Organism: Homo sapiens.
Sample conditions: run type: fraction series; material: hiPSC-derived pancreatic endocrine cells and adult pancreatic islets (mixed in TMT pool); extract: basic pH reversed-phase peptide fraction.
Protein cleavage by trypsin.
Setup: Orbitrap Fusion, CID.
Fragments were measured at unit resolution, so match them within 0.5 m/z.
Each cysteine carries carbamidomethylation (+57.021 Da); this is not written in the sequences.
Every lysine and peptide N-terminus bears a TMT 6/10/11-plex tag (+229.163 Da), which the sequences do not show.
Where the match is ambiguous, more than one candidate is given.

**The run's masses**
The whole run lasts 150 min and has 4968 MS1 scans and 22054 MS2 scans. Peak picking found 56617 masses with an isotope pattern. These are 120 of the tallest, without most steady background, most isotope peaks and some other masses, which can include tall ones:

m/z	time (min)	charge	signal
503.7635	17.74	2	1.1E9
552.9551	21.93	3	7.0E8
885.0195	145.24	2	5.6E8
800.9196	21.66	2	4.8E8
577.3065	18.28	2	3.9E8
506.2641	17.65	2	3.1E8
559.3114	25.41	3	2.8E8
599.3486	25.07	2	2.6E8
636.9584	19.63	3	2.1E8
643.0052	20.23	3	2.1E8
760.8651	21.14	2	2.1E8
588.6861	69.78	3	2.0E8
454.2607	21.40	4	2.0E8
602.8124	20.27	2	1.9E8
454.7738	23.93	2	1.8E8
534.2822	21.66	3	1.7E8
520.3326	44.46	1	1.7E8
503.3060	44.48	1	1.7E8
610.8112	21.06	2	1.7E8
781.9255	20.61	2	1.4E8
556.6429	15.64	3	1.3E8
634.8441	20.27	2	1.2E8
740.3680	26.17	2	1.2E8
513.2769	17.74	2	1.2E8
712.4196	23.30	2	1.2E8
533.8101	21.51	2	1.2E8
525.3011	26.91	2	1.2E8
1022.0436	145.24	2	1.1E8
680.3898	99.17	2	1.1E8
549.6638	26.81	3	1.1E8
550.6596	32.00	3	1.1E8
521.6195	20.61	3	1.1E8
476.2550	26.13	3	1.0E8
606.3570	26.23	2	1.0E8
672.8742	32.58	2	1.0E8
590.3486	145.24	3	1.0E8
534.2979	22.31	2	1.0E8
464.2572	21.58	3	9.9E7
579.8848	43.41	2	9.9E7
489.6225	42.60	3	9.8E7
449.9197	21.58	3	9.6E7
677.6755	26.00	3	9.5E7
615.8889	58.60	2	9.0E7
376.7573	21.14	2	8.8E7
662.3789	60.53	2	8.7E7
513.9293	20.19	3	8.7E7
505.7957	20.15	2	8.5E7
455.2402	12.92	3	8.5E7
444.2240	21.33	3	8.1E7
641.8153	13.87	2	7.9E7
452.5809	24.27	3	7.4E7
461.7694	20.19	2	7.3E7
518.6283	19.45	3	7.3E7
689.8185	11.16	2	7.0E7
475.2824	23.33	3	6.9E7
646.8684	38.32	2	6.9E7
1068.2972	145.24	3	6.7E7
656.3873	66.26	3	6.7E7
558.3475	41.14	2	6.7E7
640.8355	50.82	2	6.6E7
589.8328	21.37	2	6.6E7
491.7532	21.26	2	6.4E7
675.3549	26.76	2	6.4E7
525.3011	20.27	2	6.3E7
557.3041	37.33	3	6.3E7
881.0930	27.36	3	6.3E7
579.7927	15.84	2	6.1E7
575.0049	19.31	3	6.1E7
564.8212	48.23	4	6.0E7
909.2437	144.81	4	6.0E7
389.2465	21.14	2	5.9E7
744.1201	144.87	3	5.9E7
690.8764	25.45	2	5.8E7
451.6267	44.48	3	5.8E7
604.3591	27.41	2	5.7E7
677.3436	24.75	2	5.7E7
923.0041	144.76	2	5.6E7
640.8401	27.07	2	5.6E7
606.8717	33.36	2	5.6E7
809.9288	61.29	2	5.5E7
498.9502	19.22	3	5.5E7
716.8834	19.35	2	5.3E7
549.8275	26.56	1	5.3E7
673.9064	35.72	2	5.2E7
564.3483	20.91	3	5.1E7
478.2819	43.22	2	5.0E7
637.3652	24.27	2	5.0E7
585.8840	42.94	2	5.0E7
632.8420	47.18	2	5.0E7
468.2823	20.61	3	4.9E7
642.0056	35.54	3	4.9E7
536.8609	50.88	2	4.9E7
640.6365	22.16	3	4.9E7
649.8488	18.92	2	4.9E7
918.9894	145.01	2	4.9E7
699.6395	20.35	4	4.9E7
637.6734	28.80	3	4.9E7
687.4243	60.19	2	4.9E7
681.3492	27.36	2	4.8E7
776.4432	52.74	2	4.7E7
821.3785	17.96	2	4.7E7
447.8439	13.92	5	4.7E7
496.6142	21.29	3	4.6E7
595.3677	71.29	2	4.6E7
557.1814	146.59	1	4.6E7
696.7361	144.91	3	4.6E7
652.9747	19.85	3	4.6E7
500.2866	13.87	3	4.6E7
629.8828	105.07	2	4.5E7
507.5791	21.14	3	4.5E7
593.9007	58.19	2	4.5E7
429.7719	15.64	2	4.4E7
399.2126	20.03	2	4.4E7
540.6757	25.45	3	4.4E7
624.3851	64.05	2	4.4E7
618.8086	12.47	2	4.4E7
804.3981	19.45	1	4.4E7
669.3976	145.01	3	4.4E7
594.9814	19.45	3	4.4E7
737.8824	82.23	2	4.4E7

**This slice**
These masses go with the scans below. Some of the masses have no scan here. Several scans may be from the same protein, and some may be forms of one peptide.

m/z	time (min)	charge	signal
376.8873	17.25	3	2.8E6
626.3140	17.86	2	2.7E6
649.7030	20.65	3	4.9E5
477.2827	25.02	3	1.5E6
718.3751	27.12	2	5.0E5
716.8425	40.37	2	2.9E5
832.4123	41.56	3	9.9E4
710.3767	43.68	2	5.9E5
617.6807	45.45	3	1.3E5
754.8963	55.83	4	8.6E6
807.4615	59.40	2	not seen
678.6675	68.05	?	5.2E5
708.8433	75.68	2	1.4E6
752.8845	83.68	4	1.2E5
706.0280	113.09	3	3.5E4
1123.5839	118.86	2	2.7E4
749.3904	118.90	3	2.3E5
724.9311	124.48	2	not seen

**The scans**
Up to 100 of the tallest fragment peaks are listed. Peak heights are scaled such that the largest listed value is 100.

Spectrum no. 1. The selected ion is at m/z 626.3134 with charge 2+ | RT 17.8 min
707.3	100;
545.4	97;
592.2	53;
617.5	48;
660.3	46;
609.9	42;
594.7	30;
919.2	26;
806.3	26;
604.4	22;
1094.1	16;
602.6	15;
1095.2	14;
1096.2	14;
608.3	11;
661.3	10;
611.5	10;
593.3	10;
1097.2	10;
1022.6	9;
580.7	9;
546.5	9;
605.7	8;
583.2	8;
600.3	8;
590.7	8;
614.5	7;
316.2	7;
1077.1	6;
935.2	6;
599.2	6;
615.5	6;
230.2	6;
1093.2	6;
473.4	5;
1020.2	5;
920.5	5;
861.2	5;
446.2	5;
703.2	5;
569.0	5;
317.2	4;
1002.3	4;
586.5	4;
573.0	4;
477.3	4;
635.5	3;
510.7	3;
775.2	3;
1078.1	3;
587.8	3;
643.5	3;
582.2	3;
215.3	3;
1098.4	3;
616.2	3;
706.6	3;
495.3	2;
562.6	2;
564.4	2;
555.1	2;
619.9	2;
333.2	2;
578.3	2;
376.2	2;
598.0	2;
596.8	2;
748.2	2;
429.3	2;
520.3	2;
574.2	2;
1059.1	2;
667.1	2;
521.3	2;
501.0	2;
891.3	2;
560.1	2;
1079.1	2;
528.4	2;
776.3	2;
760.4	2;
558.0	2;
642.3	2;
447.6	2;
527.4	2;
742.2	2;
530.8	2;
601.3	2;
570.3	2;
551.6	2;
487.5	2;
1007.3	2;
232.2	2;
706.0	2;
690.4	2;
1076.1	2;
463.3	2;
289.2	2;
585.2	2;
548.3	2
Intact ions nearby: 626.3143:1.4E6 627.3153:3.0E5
Interpretation: SCDDVITGR
Confidence in the match: firm
Peaks accounted for: 333.2 y_3; 446.2 y_4; 545.4 y_5; 660.3 y_6; 775.2 y_7; 477.3 b_2; 592.2 b_3; 707.3 b_4; 806.3 b_5; 919.2 b_6; 316.2 y_3-NH3; 429.3 y_4-NH3; 617.5 p-H2O++; 546.5 y_5 isotope; 593.3 b_3 isotope; 661.3 y_6 isotope; 776.3 y_7 isotope

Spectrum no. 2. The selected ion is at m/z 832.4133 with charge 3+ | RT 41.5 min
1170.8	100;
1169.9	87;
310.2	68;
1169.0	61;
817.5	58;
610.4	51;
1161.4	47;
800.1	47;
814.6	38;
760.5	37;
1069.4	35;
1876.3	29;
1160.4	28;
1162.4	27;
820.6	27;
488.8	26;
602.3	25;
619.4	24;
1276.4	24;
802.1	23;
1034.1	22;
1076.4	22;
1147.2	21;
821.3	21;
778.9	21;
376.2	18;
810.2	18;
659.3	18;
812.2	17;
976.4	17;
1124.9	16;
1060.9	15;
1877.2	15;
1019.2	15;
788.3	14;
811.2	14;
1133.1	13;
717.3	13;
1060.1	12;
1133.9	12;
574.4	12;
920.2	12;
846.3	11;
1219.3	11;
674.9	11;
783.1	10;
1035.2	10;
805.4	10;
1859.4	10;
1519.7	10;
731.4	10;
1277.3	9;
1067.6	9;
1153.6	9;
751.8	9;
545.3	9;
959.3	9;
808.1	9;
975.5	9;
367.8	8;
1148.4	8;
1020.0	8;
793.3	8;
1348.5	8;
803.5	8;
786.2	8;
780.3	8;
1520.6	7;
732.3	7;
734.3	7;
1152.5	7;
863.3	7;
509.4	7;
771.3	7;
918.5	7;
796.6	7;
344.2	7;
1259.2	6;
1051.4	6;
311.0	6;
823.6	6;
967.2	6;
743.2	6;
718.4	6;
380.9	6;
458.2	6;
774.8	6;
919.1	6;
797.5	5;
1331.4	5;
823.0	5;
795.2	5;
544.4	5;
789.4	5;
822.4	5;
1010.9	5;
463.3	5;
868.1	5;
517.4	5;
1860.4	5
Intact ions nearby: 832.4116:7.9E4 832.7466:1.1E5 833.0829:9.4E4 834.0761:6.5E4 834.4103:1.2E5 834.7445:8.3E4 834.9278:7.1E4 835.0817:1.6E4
Interpretation: NNSNTCNIENELEDSRK
Confidence in the match: firm
Peaks accounted for: 376.2 y_1; 619.4 y_3; 310.2 y_3++; 734.3 y_4; 367.8 y_4++; 863.3 y_5; 976.4 y_6; 488.8 y_6++; 1219.3 y_8; 610.4 y_8++; 1348.5 y_9; 674.9 y_9++; 731.4 y_10++; 788.3 y_11++; 868.1 y_12++; 919.1 y_13++; 1019.2 y_15++; 1076.4 y_16++; 344.2 b_1; 458.2 b_2; 659.3 b_4; 920.2 b_6; 1034.1 b_7; 1147.2 b_8; 574.4 b_8++; 1276.4 b_9; 1519.7 b_11; 760.5 b_11++; 1060.9 b_16++; 602.3 y_3-NH3; 717.3 y_4-NH3; 846.3 y_5-NH3; 959.3 y_6-NH3; 1331.4 y_9-NH3; 743.2 b_5-NH3; 1051.4 b_16-H2O++; 718.4 y_4-NH3 isotope; 1035.2 b_7 isotope; 1148.4 b_8 isotope; 1277.3 b_9 isotope; 1520.6 b_11 isotope

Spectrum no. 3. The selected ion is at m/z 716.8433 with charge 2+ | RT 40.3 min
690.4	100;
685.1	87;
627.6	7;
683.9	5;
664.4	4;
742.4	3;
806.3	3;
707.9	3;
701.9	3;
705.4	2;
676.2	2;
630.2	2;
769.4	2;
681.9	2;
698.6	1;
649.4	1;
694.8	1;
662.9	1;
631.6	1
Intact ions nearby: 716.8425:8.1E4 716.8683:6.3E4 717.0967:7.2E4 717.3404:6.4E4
Interpretation: DGFDM(+15.99)FAQTR
Confidence in the match: tentative
Peaks accounted for: 664.4 b_4; 707.9 p-H2O++

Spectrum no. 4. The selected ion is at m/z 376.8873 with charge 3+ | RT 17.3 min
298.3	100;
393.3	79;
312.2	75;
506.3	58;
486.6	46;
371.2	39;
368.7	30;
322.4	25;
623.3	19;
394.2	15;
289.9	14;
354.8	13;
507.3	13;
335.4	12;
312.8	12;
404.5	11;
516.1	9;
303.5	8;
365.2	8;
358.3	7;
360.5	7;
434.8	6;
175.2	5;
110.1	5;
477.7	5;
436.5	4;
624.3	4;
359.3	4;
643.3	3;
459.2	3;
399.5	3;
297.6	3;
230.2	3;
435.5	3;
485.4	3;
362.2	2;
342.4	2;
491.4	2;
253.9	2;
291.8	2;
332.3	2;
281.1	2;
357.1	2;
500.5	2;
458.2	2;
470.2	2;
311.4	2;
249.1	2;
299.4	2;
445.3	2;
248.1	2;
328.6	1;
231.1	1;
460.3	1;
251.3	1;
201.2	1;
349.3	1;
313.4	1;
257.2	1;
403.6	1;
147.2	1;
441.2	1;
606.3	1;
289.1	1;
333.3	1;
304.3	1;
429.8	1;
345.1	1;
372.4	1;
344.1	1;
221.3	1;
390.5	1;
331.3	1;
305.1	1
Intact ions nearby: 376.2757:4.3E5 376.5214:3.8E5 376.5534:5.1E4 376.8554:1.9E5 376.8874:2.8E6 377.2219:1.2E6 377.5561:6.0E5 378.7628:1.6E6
Interpretation: QQHLAFR
Confidence in the match: firm
Peaks accounted for: 175.2 y_1; 393.3 y_3; 506.3 y_4; 643.3 y_5; 358.3 b_1; 623.3 b_3; 312.2 b_3++; 368.7 b_4++; 404.5 b_5++; 322.4 y_5++ or y_2; 371.2 p-H2O+++; 110.1 immonium H; 394.2 y_3 isotope; 507.3 y_4 isotope; 624.3 b_3 isotope

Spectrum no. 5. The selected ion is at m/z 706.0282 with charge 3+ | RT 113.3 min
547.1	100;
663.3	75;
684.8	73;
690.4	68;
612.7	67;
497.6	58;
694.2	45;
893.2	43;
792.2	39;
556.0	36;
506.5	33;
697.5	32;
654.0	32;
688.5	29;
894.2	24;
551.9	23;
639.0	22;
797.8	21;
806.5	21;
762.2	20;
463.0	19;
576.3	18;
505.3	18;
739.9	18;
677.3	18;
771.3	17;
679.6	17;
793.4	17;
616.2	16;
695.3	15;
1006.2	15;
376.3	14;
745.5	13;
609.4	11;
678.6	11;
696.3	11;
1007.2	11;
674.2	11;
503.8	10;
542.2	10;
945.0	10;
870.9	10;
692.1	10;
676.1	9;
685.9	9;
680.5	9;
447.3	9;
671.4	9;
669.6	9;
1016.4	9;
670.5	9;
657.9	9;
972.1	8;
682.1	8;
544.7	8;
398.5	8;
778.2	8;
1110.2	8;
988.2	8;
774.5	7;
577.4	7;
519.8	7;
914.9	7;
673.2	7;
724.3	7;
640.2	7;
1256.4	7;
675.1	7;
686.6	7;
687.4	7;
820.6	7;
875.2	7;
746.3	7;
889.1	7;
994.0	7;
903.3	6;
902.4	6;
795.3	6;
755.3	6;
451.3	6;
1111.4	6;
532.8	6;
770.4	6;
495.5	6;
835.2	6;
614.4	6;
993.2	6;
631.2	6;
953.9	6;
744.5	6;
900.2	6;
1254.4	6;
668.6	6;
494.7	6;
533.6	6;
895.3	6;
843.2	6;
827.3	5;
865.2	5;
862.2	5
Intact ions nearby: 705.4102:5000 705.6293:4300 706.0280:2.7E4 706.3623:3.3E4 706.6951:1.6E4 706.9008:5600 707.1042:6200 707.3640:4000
Interpretation: HIEWESVLTN(+0.98)TAGCLR
Confidence in the match: firm
Peaks accounted for: 505.3 y_4; 576.3 y_5; 677.3 y_6; 792.2 y_7; 447.3 y_8++; 503.8 y_9++; 609.4 b_3; 463.0 b_5++; 506.5 b_6++; 556.0 b_7++; 612.7 b_8++; 663.3 b_9++; 771.3 b_11++; 806.5 b_12++; 745.5 y_13-H2O++; 654.0 b_9-H2O++; 577.4 y_5 isotope; 793.4 y_7 isotope

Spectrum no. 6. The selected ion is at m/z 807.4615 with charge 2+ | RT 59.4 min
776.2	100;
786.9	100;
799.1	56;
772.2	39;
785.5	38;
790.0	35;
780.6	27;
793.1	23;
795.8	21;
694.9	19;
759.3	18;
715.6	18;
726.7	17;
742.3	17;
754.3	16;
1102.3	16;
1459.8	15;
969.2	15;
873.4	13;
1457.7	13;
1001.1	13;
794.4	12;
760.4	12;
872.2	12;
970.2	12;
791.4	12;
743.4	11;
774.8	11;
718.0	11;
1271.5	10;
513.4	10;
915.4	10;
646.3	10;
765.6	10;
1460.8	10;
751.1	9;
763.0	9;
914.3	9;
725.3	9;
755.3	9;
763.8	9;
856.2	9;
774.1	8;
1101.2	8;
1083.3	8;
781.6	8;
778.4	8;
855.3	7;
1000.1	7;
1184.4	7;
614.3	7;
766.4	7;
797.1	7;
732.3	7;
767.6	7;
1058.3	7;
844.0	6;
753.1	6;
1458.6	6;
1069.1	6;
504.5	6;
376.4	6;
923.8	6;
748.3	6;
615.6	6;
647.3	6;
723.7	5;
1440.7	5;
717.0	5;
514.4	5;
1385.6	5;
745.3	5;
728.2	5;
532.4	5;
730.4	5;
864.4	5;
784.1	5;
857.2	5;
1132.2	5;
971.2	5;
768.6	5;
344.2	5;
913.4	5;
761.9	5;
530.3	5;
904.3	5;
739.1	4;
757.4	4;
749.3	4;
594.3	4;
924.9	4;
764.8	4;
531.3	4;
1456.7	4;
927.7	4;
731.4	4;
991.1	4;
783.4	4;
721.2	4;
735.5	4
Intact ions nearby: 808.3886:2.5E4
Interpretation: NSTNLIQTPQIR
Confidence in the match: good
Peaks accounted for: 513.4 y_4; 614.3 y_5; 344.2 b_1; 532.4 b_3; 646.3 b_4; 759.3 b_5; 872.2 b_6; 725.3 y_6-NH3; 742.3 y_6 or b_5-NH3; 799.1 p-NH3++; 647.3 b_4 isotope

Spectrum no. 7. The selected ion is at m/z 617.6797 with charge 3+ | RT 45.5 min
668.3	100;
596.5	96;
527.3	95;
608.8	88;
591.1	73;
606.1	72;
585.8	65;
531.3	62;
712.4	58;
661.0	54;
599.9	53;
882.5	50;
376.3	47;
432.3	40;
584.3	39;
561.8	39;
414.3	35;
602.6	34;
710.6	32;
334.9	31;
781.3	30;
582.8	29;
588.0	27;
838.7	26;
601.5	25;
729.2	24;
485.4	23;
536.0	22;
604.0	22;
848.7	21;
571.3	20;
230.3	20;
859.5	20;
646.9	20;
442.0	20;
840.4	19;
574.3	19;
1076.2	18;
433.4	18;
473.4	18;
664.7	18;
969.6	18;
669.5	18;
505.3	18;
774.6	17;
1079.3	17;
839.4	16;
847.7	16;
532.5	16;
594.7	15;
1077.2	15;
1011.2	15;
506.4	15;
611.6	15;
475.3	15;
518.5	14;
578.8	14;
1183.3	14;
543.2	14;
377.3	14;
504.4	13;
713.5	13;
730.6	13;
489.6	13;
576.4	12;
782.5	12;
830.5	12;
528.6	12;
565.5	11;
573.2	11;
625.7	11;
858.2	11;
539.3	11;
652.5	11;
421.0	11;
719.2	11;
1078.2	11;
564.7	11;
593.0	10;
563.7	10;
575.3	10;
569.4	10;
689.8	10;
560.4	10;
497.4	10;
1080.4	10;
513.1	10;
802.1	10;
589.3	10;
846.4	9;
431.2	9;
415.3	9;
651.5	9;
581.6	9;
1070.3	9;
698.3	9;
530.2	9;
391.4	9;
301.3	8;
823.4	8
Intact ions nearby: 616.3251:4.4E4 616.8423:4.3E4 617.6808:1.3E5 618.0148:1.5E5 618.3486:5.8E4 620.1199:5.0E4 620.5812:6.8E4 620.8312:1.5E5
Interpretation: AILGQQETLHVQER
Confidence in the match: firm
Peaks accounted for: 432.3 y_3; 531.3 y_4; 668.3 y_5; 334.9 y_5++; 882.5 y_7; 442.0 y_7++; 414.3 b_2; 527.3 b_3; 584.3 b_4; 712.4 b_5; 969.6 b_7; 485.4 b_7++; 536.0 b_8++; 661.0 b_10++; 710.6 b_11++; 774.6 b_12++; 415.3 b_2 isotope; 713.5 b_5 isotope

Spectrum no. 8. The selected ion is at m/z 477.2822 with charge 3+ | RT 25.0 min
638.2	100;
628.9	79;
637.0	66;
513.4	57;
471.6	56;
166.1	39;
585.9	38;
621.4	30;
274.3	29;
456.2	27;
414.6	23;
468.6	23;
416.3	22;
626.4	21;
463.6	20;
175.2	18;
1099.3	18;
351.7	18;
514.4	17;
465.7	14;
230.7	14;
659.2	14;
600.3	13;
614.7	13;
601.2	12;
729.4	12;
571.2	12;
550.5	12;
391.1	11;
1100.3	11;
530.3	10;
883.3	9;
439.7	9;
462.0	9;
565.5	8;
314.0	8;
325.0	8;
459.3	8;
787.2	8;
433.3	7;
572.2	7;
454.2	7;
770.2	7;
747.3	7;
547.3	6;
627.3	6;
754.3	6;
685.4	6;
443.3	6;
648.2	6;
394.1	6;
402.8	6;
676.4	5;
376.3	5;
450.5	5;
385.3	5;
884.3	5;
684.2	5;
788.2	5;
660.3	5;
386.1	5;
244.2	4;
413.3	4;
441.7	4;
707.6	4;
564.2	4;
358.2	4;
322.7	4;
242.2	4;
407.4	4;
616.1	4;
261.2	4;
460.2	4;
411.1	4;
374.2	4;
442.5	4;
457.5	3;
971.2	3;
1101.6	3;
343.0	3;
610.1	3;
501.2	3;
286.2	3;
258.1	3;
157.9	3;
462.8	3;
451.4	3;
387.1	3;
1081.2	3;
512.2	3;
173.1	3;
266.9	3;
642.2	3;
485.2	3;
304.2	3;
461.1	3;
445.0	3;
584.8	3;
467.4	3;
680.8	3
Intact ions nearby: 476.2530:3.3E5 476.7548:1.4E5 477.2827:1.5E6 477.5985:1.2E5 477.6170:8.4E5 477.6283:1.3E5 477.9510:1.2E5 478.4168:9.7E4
Interpretation: ALVIQESERR
Confidence in the match: firm
Peaks accounted for: 175.2 y_1; 166.1 y_2++; 230.7 y_3++; 547.3 y_4; 274.3 y_4++; 676.4 y_5; 402.8 y_6++; 459.3 y_7++; 565.5 y_9++; 513.4 b_3; 626.4 b_4; 550.5 b_8++; 530.3 y_4-NH3; 471.6 p-H2O+++; 514.4 b_3 isotope; 627.3 b_4 isotope

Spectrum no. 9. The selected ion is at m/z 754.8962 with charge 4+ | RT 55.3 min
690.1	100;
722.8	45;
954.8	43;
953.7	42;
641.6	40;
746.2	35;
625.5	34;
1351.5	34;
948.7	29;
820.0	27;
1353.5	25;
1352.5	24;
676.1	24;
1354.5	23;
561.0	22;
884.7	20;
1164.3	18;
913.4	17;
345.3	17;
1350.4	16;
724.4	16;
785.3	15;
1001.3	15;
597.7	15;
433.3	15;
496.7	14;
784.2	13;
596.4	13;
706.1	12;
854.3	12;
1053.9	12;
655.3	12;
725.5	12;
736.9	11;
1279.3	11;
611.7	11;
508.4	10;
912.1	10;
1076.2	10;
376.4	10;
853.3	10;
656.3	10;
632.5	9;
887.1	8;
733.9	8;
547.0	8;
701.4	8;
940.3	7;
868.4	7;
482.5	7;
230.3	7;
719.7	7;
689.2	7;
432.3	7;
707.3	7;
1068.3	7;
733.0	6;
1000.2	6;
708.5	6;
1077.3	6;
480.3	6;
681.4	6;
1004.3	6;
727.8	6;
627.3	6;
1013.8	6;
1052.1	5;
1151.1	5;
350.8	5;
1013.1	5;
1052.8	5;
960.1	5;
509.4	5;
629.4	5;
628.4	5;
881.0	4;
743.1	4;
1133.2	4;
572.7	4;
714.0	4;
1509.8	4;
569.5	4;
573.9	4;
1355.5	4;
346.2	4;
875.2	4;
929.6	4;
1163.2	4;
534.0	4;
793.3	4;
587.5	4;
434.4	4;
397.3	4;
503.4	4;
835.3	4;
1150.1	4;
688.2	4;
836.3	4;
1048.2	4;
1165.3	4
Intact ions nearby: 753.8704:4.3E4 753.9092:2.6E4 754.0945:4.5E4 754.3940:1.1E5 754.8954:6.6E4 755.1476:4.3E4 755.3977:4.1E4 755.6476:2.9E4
Interpretation: KIYQEEEMPESGAGSEFNRK
Confidence in the match: firm
Peaks accounted for: 376.4 y_1; 793.3 y_4; 397.3 y_4++; 641.6 y_10++; 706.1 y_11++; 820.0 y_13++; 884.7 y_14++; 1013.8 y_16++; 676.1 y_16+++; 587.5 b_1; 350.8 b_2++; 496.7 b_4++; 561.0 b_5++; 625.5 b_6++; 690.1 b_7++; 1509.8 b_8; 868.4 b_10++; 912.1 b_11++; 1048.2 b_15++; 629.4 y_3-NH3; 632.5 y_10-H2O++

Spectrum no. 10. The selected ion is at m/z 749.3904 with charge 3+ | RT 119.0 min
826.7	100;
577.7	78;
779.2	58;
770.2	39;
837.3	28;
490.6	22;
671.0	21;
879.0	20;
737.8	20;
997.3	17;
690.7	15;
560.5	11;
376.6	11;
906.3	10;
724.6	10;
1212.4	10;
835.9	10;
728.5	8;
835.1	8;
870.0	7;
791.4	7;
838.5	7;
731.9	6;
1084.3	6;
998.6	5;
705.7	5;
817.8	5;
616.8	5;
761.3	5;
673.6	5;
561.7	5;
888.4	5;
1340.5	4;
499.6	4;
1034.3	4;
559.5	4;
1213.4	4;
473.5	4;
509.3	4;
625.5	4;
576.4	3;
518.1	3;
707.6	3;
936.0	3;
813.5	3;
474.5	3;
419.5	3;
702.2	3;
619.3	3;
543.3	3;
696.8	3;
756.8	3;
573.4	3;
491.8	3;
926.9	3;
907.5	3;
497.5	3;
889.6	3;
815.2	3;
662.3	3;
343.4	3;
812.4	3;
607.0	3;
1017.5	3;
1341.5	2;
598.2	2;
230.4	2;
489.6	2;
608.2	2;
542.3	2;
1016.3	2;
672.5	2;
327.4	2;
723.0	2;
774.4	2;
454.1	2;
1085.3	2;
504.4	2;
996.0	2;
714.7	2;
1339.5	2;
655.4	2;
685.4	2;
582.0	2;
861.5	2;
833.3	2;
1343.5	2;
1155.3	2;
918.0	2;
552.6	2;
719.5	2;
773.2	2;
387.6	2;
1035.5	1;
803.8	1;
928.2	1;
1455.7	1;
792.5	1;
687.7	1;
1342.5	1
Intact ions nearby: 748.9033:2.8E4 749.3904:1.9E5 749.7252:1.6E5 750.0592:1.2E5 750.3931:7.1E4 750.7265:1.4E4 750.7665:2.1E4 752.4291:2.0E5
Interpretation: IMSYICSQQDTLSNK
Confidence in the match: firm
Peaks accounted for: 791.4 y_5; 906.3 y_6; 837.3 b_5; 997.3 b_6; 1212.4 b_8; 1340.5 b_9; 671.0 b_9++; 779.2 b_11++; 835.9 b_12++; 879.0 b_13++; 936.0 b_14++; 888.4 y_6-H2O; 770.2 b_11-H2O++; 826.7 b_12-H2O++; 792.5 y_5 isotope; 907.5 y_6 isotope; 1213.4 b_8 isotope; 1341.5 b_9 isotope

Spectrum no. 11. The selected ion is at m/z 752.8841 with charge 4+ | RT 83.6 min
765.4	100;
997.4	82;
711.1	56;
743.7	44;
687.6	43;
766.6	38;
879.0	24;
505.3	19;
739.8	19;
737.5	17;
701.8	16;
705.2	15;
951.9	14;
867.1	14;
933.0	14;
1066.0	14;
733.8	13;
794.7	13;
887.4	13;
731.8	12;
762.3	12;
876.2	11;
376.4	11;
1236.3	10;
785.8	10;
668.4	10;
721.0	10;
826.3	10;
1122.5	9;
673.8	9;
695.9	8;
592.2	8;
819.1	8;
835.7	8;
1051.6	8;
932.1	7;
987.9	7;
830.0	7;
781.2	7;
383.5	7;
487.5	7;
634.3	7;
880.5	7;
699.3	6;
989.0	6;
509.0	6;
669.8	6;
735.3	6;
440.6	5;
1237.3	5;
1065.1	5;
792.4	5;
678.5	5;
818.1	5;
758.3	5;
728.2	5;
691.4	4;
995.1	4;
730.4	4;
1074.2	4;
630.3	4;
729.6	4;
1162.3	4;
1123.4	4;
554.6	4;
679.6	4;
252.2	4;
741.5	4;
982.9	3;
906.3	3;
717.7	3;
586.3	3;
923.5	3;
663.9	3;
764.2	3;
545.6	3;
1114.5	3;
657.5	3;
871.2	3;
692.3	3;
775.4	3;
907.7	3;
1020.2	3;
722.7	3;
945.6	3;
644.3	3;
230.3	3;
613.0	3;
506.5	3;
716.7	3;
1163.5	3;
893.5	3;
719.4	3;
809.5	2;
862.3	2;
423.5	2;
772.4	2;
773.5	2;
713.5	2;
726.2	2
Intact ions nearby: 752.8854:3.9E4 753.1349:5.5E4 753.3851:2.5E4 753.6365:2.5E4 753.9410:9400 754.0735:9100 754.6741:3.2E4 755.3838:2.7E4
Interpretation: TVGFGTNNSEHITYLEHNPYEK
Confidence in the match: firm
Peaks accounted for: 376.4 y_1; 505.3 y_2; 668.4 y_3; 765.4 y_4; 951.9 y_13++; 995.1 y_14++; 701.8 y_15+++; 739.8 y_16+++; 634.3 b_4; 691.4 b_5; 792.4 b_6; 906.3 b_7; 687.6 b_11++; 743.7 b_12++; 794.7 b_13++; 876.2 b_14++; 997.4 b_16++; 1066.0 b_17++; 1122.5 b_18++; 867.1 b_14-H2O++; 711.1 b_17+++ or y_9++; 785.8 b_13-NH3++ or b_13-H2O++; 835.7 b_20+++ or y_19-H2O+++; 506.5 y_2 isotope

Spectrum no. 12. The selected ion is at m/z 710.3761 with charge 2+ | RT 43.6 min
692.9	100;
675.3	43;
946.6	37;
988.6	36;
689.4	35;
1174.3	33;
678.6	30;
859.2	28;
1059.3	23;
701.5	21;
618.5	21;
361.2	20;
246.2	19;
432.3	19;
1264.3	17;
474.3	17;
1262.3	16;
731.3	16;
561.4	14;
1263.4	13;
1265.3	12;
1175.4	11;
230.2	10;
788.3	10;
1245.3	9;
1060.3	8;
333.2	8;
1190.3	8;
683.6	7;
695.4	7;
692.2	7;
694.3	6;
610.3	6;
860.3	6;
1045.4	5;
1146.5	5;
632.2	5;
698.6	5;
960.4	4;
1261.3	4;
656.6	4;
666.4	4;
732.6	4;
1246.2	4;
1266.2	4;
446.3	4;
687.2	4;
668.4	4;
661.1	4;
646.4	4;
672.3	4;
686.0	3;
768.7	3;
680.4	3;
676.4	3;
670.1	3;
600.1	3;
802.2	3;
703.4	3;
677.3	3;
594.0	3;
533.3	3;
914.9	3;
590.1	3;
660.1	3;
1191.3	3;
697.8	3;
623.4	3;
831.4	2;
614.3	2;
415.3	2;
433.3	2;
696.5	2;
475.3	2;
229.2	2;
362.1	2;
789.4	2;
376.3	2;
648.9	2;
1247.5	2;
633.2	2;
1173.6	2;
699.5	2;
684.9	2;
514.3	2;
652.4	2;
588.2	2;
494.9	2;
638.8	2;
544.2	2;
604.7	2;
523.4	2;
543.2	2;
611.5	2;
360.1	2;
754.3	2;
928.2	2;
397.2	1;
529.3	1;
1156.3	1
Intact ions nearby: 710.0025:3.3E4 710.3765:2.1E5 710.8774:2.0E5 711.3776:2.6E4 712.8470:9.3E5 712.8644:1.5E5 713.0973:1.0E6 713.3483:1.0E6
Interpretation: MLSGIGAEGEAR
Confidence in the match: firm
Peaks accounted for: 246.2 y_2; 432.3 y_4; 689.4 y_7; 946.6 y_10; 361.2 b_1; 474.3 b_2; 618.5 b_4; 731.3 b_5; 788.3 b_6; 988.6 b_8; 229.2 y_2-NH3; 415.3 y_4-NH3; 614.3 y_6-H2O; 672.3 y_7-NH3; 333.2 a_1; 446.3 a_2; 533.3 a_3; 703.4 a_5; 561.4 b_3 or y_5; 859.2 y_9 or b_7; 701.5 p-H2O++; 362.1 b_1 isotope; 433.3 y_4 isotope; 475.3 b_2 isotope; 789.4 b_6 isotope

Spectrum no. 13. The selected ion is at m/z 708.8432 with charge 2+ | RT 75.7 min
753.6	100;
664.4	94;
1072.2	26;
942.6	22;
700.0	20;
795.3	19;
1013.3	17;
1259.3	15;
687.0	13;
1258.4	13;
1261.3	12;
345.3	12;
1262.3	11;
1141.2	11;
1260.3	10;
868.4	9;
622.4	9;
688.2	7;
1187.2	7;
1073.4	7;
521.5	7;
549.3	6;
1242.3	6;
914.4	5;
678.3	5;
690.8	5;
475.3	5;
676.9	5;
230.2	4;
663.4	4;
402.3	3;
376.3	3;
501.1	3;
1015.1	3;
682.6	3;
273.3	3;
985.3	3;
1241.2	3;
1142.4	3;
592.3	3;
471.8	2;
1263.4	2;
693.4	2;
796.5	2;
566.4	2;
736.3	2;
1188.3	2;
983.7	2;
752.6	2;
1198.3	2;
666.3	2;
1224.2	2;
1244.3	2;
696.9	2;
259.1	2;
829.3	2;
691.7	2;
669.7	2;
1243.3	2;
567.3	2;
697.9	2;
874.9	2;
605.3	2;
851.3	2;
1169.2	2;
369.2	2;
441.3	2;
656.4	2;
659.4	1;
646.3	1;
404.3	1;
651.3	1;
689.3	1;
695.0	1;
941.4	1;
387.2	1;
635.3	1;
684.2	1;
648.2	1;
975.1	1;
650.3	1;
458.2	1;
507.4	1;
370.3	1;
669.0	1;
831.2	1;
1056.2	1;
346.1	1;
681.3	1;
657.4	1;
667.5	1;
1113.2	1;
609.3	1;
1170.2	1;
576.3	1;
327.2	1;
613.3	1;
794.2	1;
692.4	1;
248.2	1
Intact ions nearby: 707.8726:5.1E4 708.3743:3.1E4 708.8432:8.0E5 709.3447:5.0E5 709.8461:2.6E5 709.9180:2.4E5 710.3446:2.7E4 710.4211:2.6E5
Interpretation: DGFDMFAQTR
Confidence in the match: firm
Peaks accounted for: 475.3 y_4; 622.4 y_5; 753.6 y_6; 868.4 y_7; 345.3 b_1; 402.3 b_2; 549.3 b_3; 664.4 b_4; 795.3 b_5; 942.6 b_6; 1013.3 b_7; 259.1 y_2-NH3; 736.3 y_6-NH3; 521.5 a_3; 700.0 p-H2O++; 796.5 b_5 isotope

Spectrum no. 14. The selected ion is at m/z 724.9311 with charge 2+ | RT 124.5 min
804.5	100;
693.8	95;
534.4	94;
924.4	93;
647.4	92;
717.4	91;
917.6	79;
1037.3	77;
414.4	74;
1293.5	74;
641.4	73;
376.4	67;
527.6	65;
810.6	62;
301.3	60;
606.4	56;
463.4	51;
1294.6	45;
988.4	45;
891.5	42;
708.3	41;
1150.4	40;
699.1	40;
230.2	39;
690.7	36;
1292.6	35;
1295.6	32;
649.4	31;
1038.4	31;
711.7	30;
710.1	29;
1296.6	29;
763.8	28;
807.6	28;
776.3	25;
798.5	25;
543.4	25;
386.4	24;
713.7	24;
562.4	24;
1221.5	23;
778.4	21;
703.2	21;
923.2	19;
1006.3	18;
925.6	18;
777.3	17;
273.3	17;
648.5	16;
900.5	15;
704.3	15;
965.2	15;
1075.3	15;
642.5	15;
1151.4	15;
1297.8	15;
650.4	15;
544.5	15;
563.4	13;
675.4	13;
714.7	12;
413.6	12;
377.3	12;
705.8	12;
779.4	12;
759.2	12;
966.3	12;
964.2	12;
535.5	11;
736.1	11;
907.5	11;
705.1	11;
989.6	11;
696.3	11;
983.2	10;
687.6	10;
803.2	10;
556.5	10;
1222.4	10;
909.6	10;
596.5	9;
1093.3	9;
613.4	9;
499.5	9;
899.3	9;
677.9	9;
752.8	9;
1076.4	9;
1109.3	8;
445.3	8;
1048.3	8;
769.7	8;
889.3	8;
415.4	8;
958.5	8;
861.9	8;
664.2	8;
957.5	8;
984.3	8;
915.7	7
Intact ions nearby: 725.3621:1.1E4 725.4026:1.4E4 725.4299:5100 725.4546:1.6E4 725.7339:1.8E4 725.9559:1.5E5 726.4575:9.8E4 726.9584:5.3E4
Interpretation: no reliable match

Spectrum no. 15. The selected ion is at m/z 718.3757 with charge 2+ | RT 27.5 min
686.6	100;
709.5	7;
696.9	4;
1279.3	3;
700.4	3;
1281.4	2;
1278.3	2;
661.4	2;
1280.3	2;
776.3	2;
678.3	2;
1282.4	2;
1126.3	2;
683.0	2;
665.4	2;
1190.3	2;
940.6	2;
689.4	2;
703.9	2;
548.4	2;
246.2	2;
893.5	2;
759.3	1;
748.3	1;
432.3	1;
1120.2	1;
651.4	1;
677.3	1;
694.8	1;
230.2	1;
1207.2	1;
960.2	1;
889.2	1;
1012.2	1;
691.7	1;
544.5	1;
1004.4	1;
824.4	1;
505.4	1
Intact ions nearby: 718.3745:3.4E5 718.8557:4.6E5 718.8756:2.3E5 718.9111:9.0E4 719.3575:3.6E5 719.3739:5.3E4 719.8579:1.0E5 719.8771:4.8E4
Interpretation: M(+15.99)LSGIGAEGEAR
Confidence in the match: good
Peaks accounted for: 709.5 p-H2O++

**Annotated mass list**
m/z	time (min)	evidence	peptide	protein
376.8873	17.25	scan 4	QQHLAFR	TSR1
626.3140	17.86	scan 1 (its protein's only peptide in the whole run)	SCDDVITGR	TLCD3A (rests on one peptide)
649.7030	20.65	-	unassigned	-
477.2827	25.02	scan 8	ALVIQESERR	EHMT2
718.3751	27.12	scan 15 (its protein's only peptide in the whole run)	M(+15.99)LSGIGAEGEAR	CHAF1B (rests on one peptide)
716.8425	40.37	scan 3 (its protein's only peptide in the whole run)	DGFDM(+15.99)FAQTR (uncertain)	TOM1L2, if the peptide is right (rests on one peptide)
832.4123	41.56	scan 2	NNSNTCNIENELEDSRK	ATAD2
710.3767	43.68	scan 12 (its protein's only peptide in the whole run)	MLSGIGAEGEAR	CHAF1B (rests on one peptide)
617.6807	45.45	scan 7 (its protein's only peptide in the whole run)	AILGQQETLHVQER	SLC25A23 (rests on one peptide)
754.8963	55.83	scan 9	KIYQEEEMPESGAGSEFNRK	GTF2F1
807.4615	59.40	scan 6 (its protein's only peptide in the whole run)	NSTNLIQTPQIR	QSER1 (rests on one peptide)
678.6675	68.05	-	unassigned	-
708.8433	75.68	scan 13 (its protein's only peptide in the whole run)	DGFDMFAQTR	TOM1L2 (rests on one peptide)
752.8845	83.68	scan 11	TVGFGTNNSEHITYLEHNPYEK	CDC5L
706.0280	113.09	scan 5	HIEWESVLTN(+0.98)TAGCLR	CTNND1
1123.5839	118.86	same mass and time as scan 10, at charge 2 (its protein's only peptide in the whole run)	IMSYICSQQDTLSNK	AFP (rests on one peptide)
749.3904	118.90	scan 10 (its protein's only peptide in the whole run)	IMSYICSQQDTLSNK	AFP (rests on one peptide)
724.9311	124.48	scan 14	unassigned	-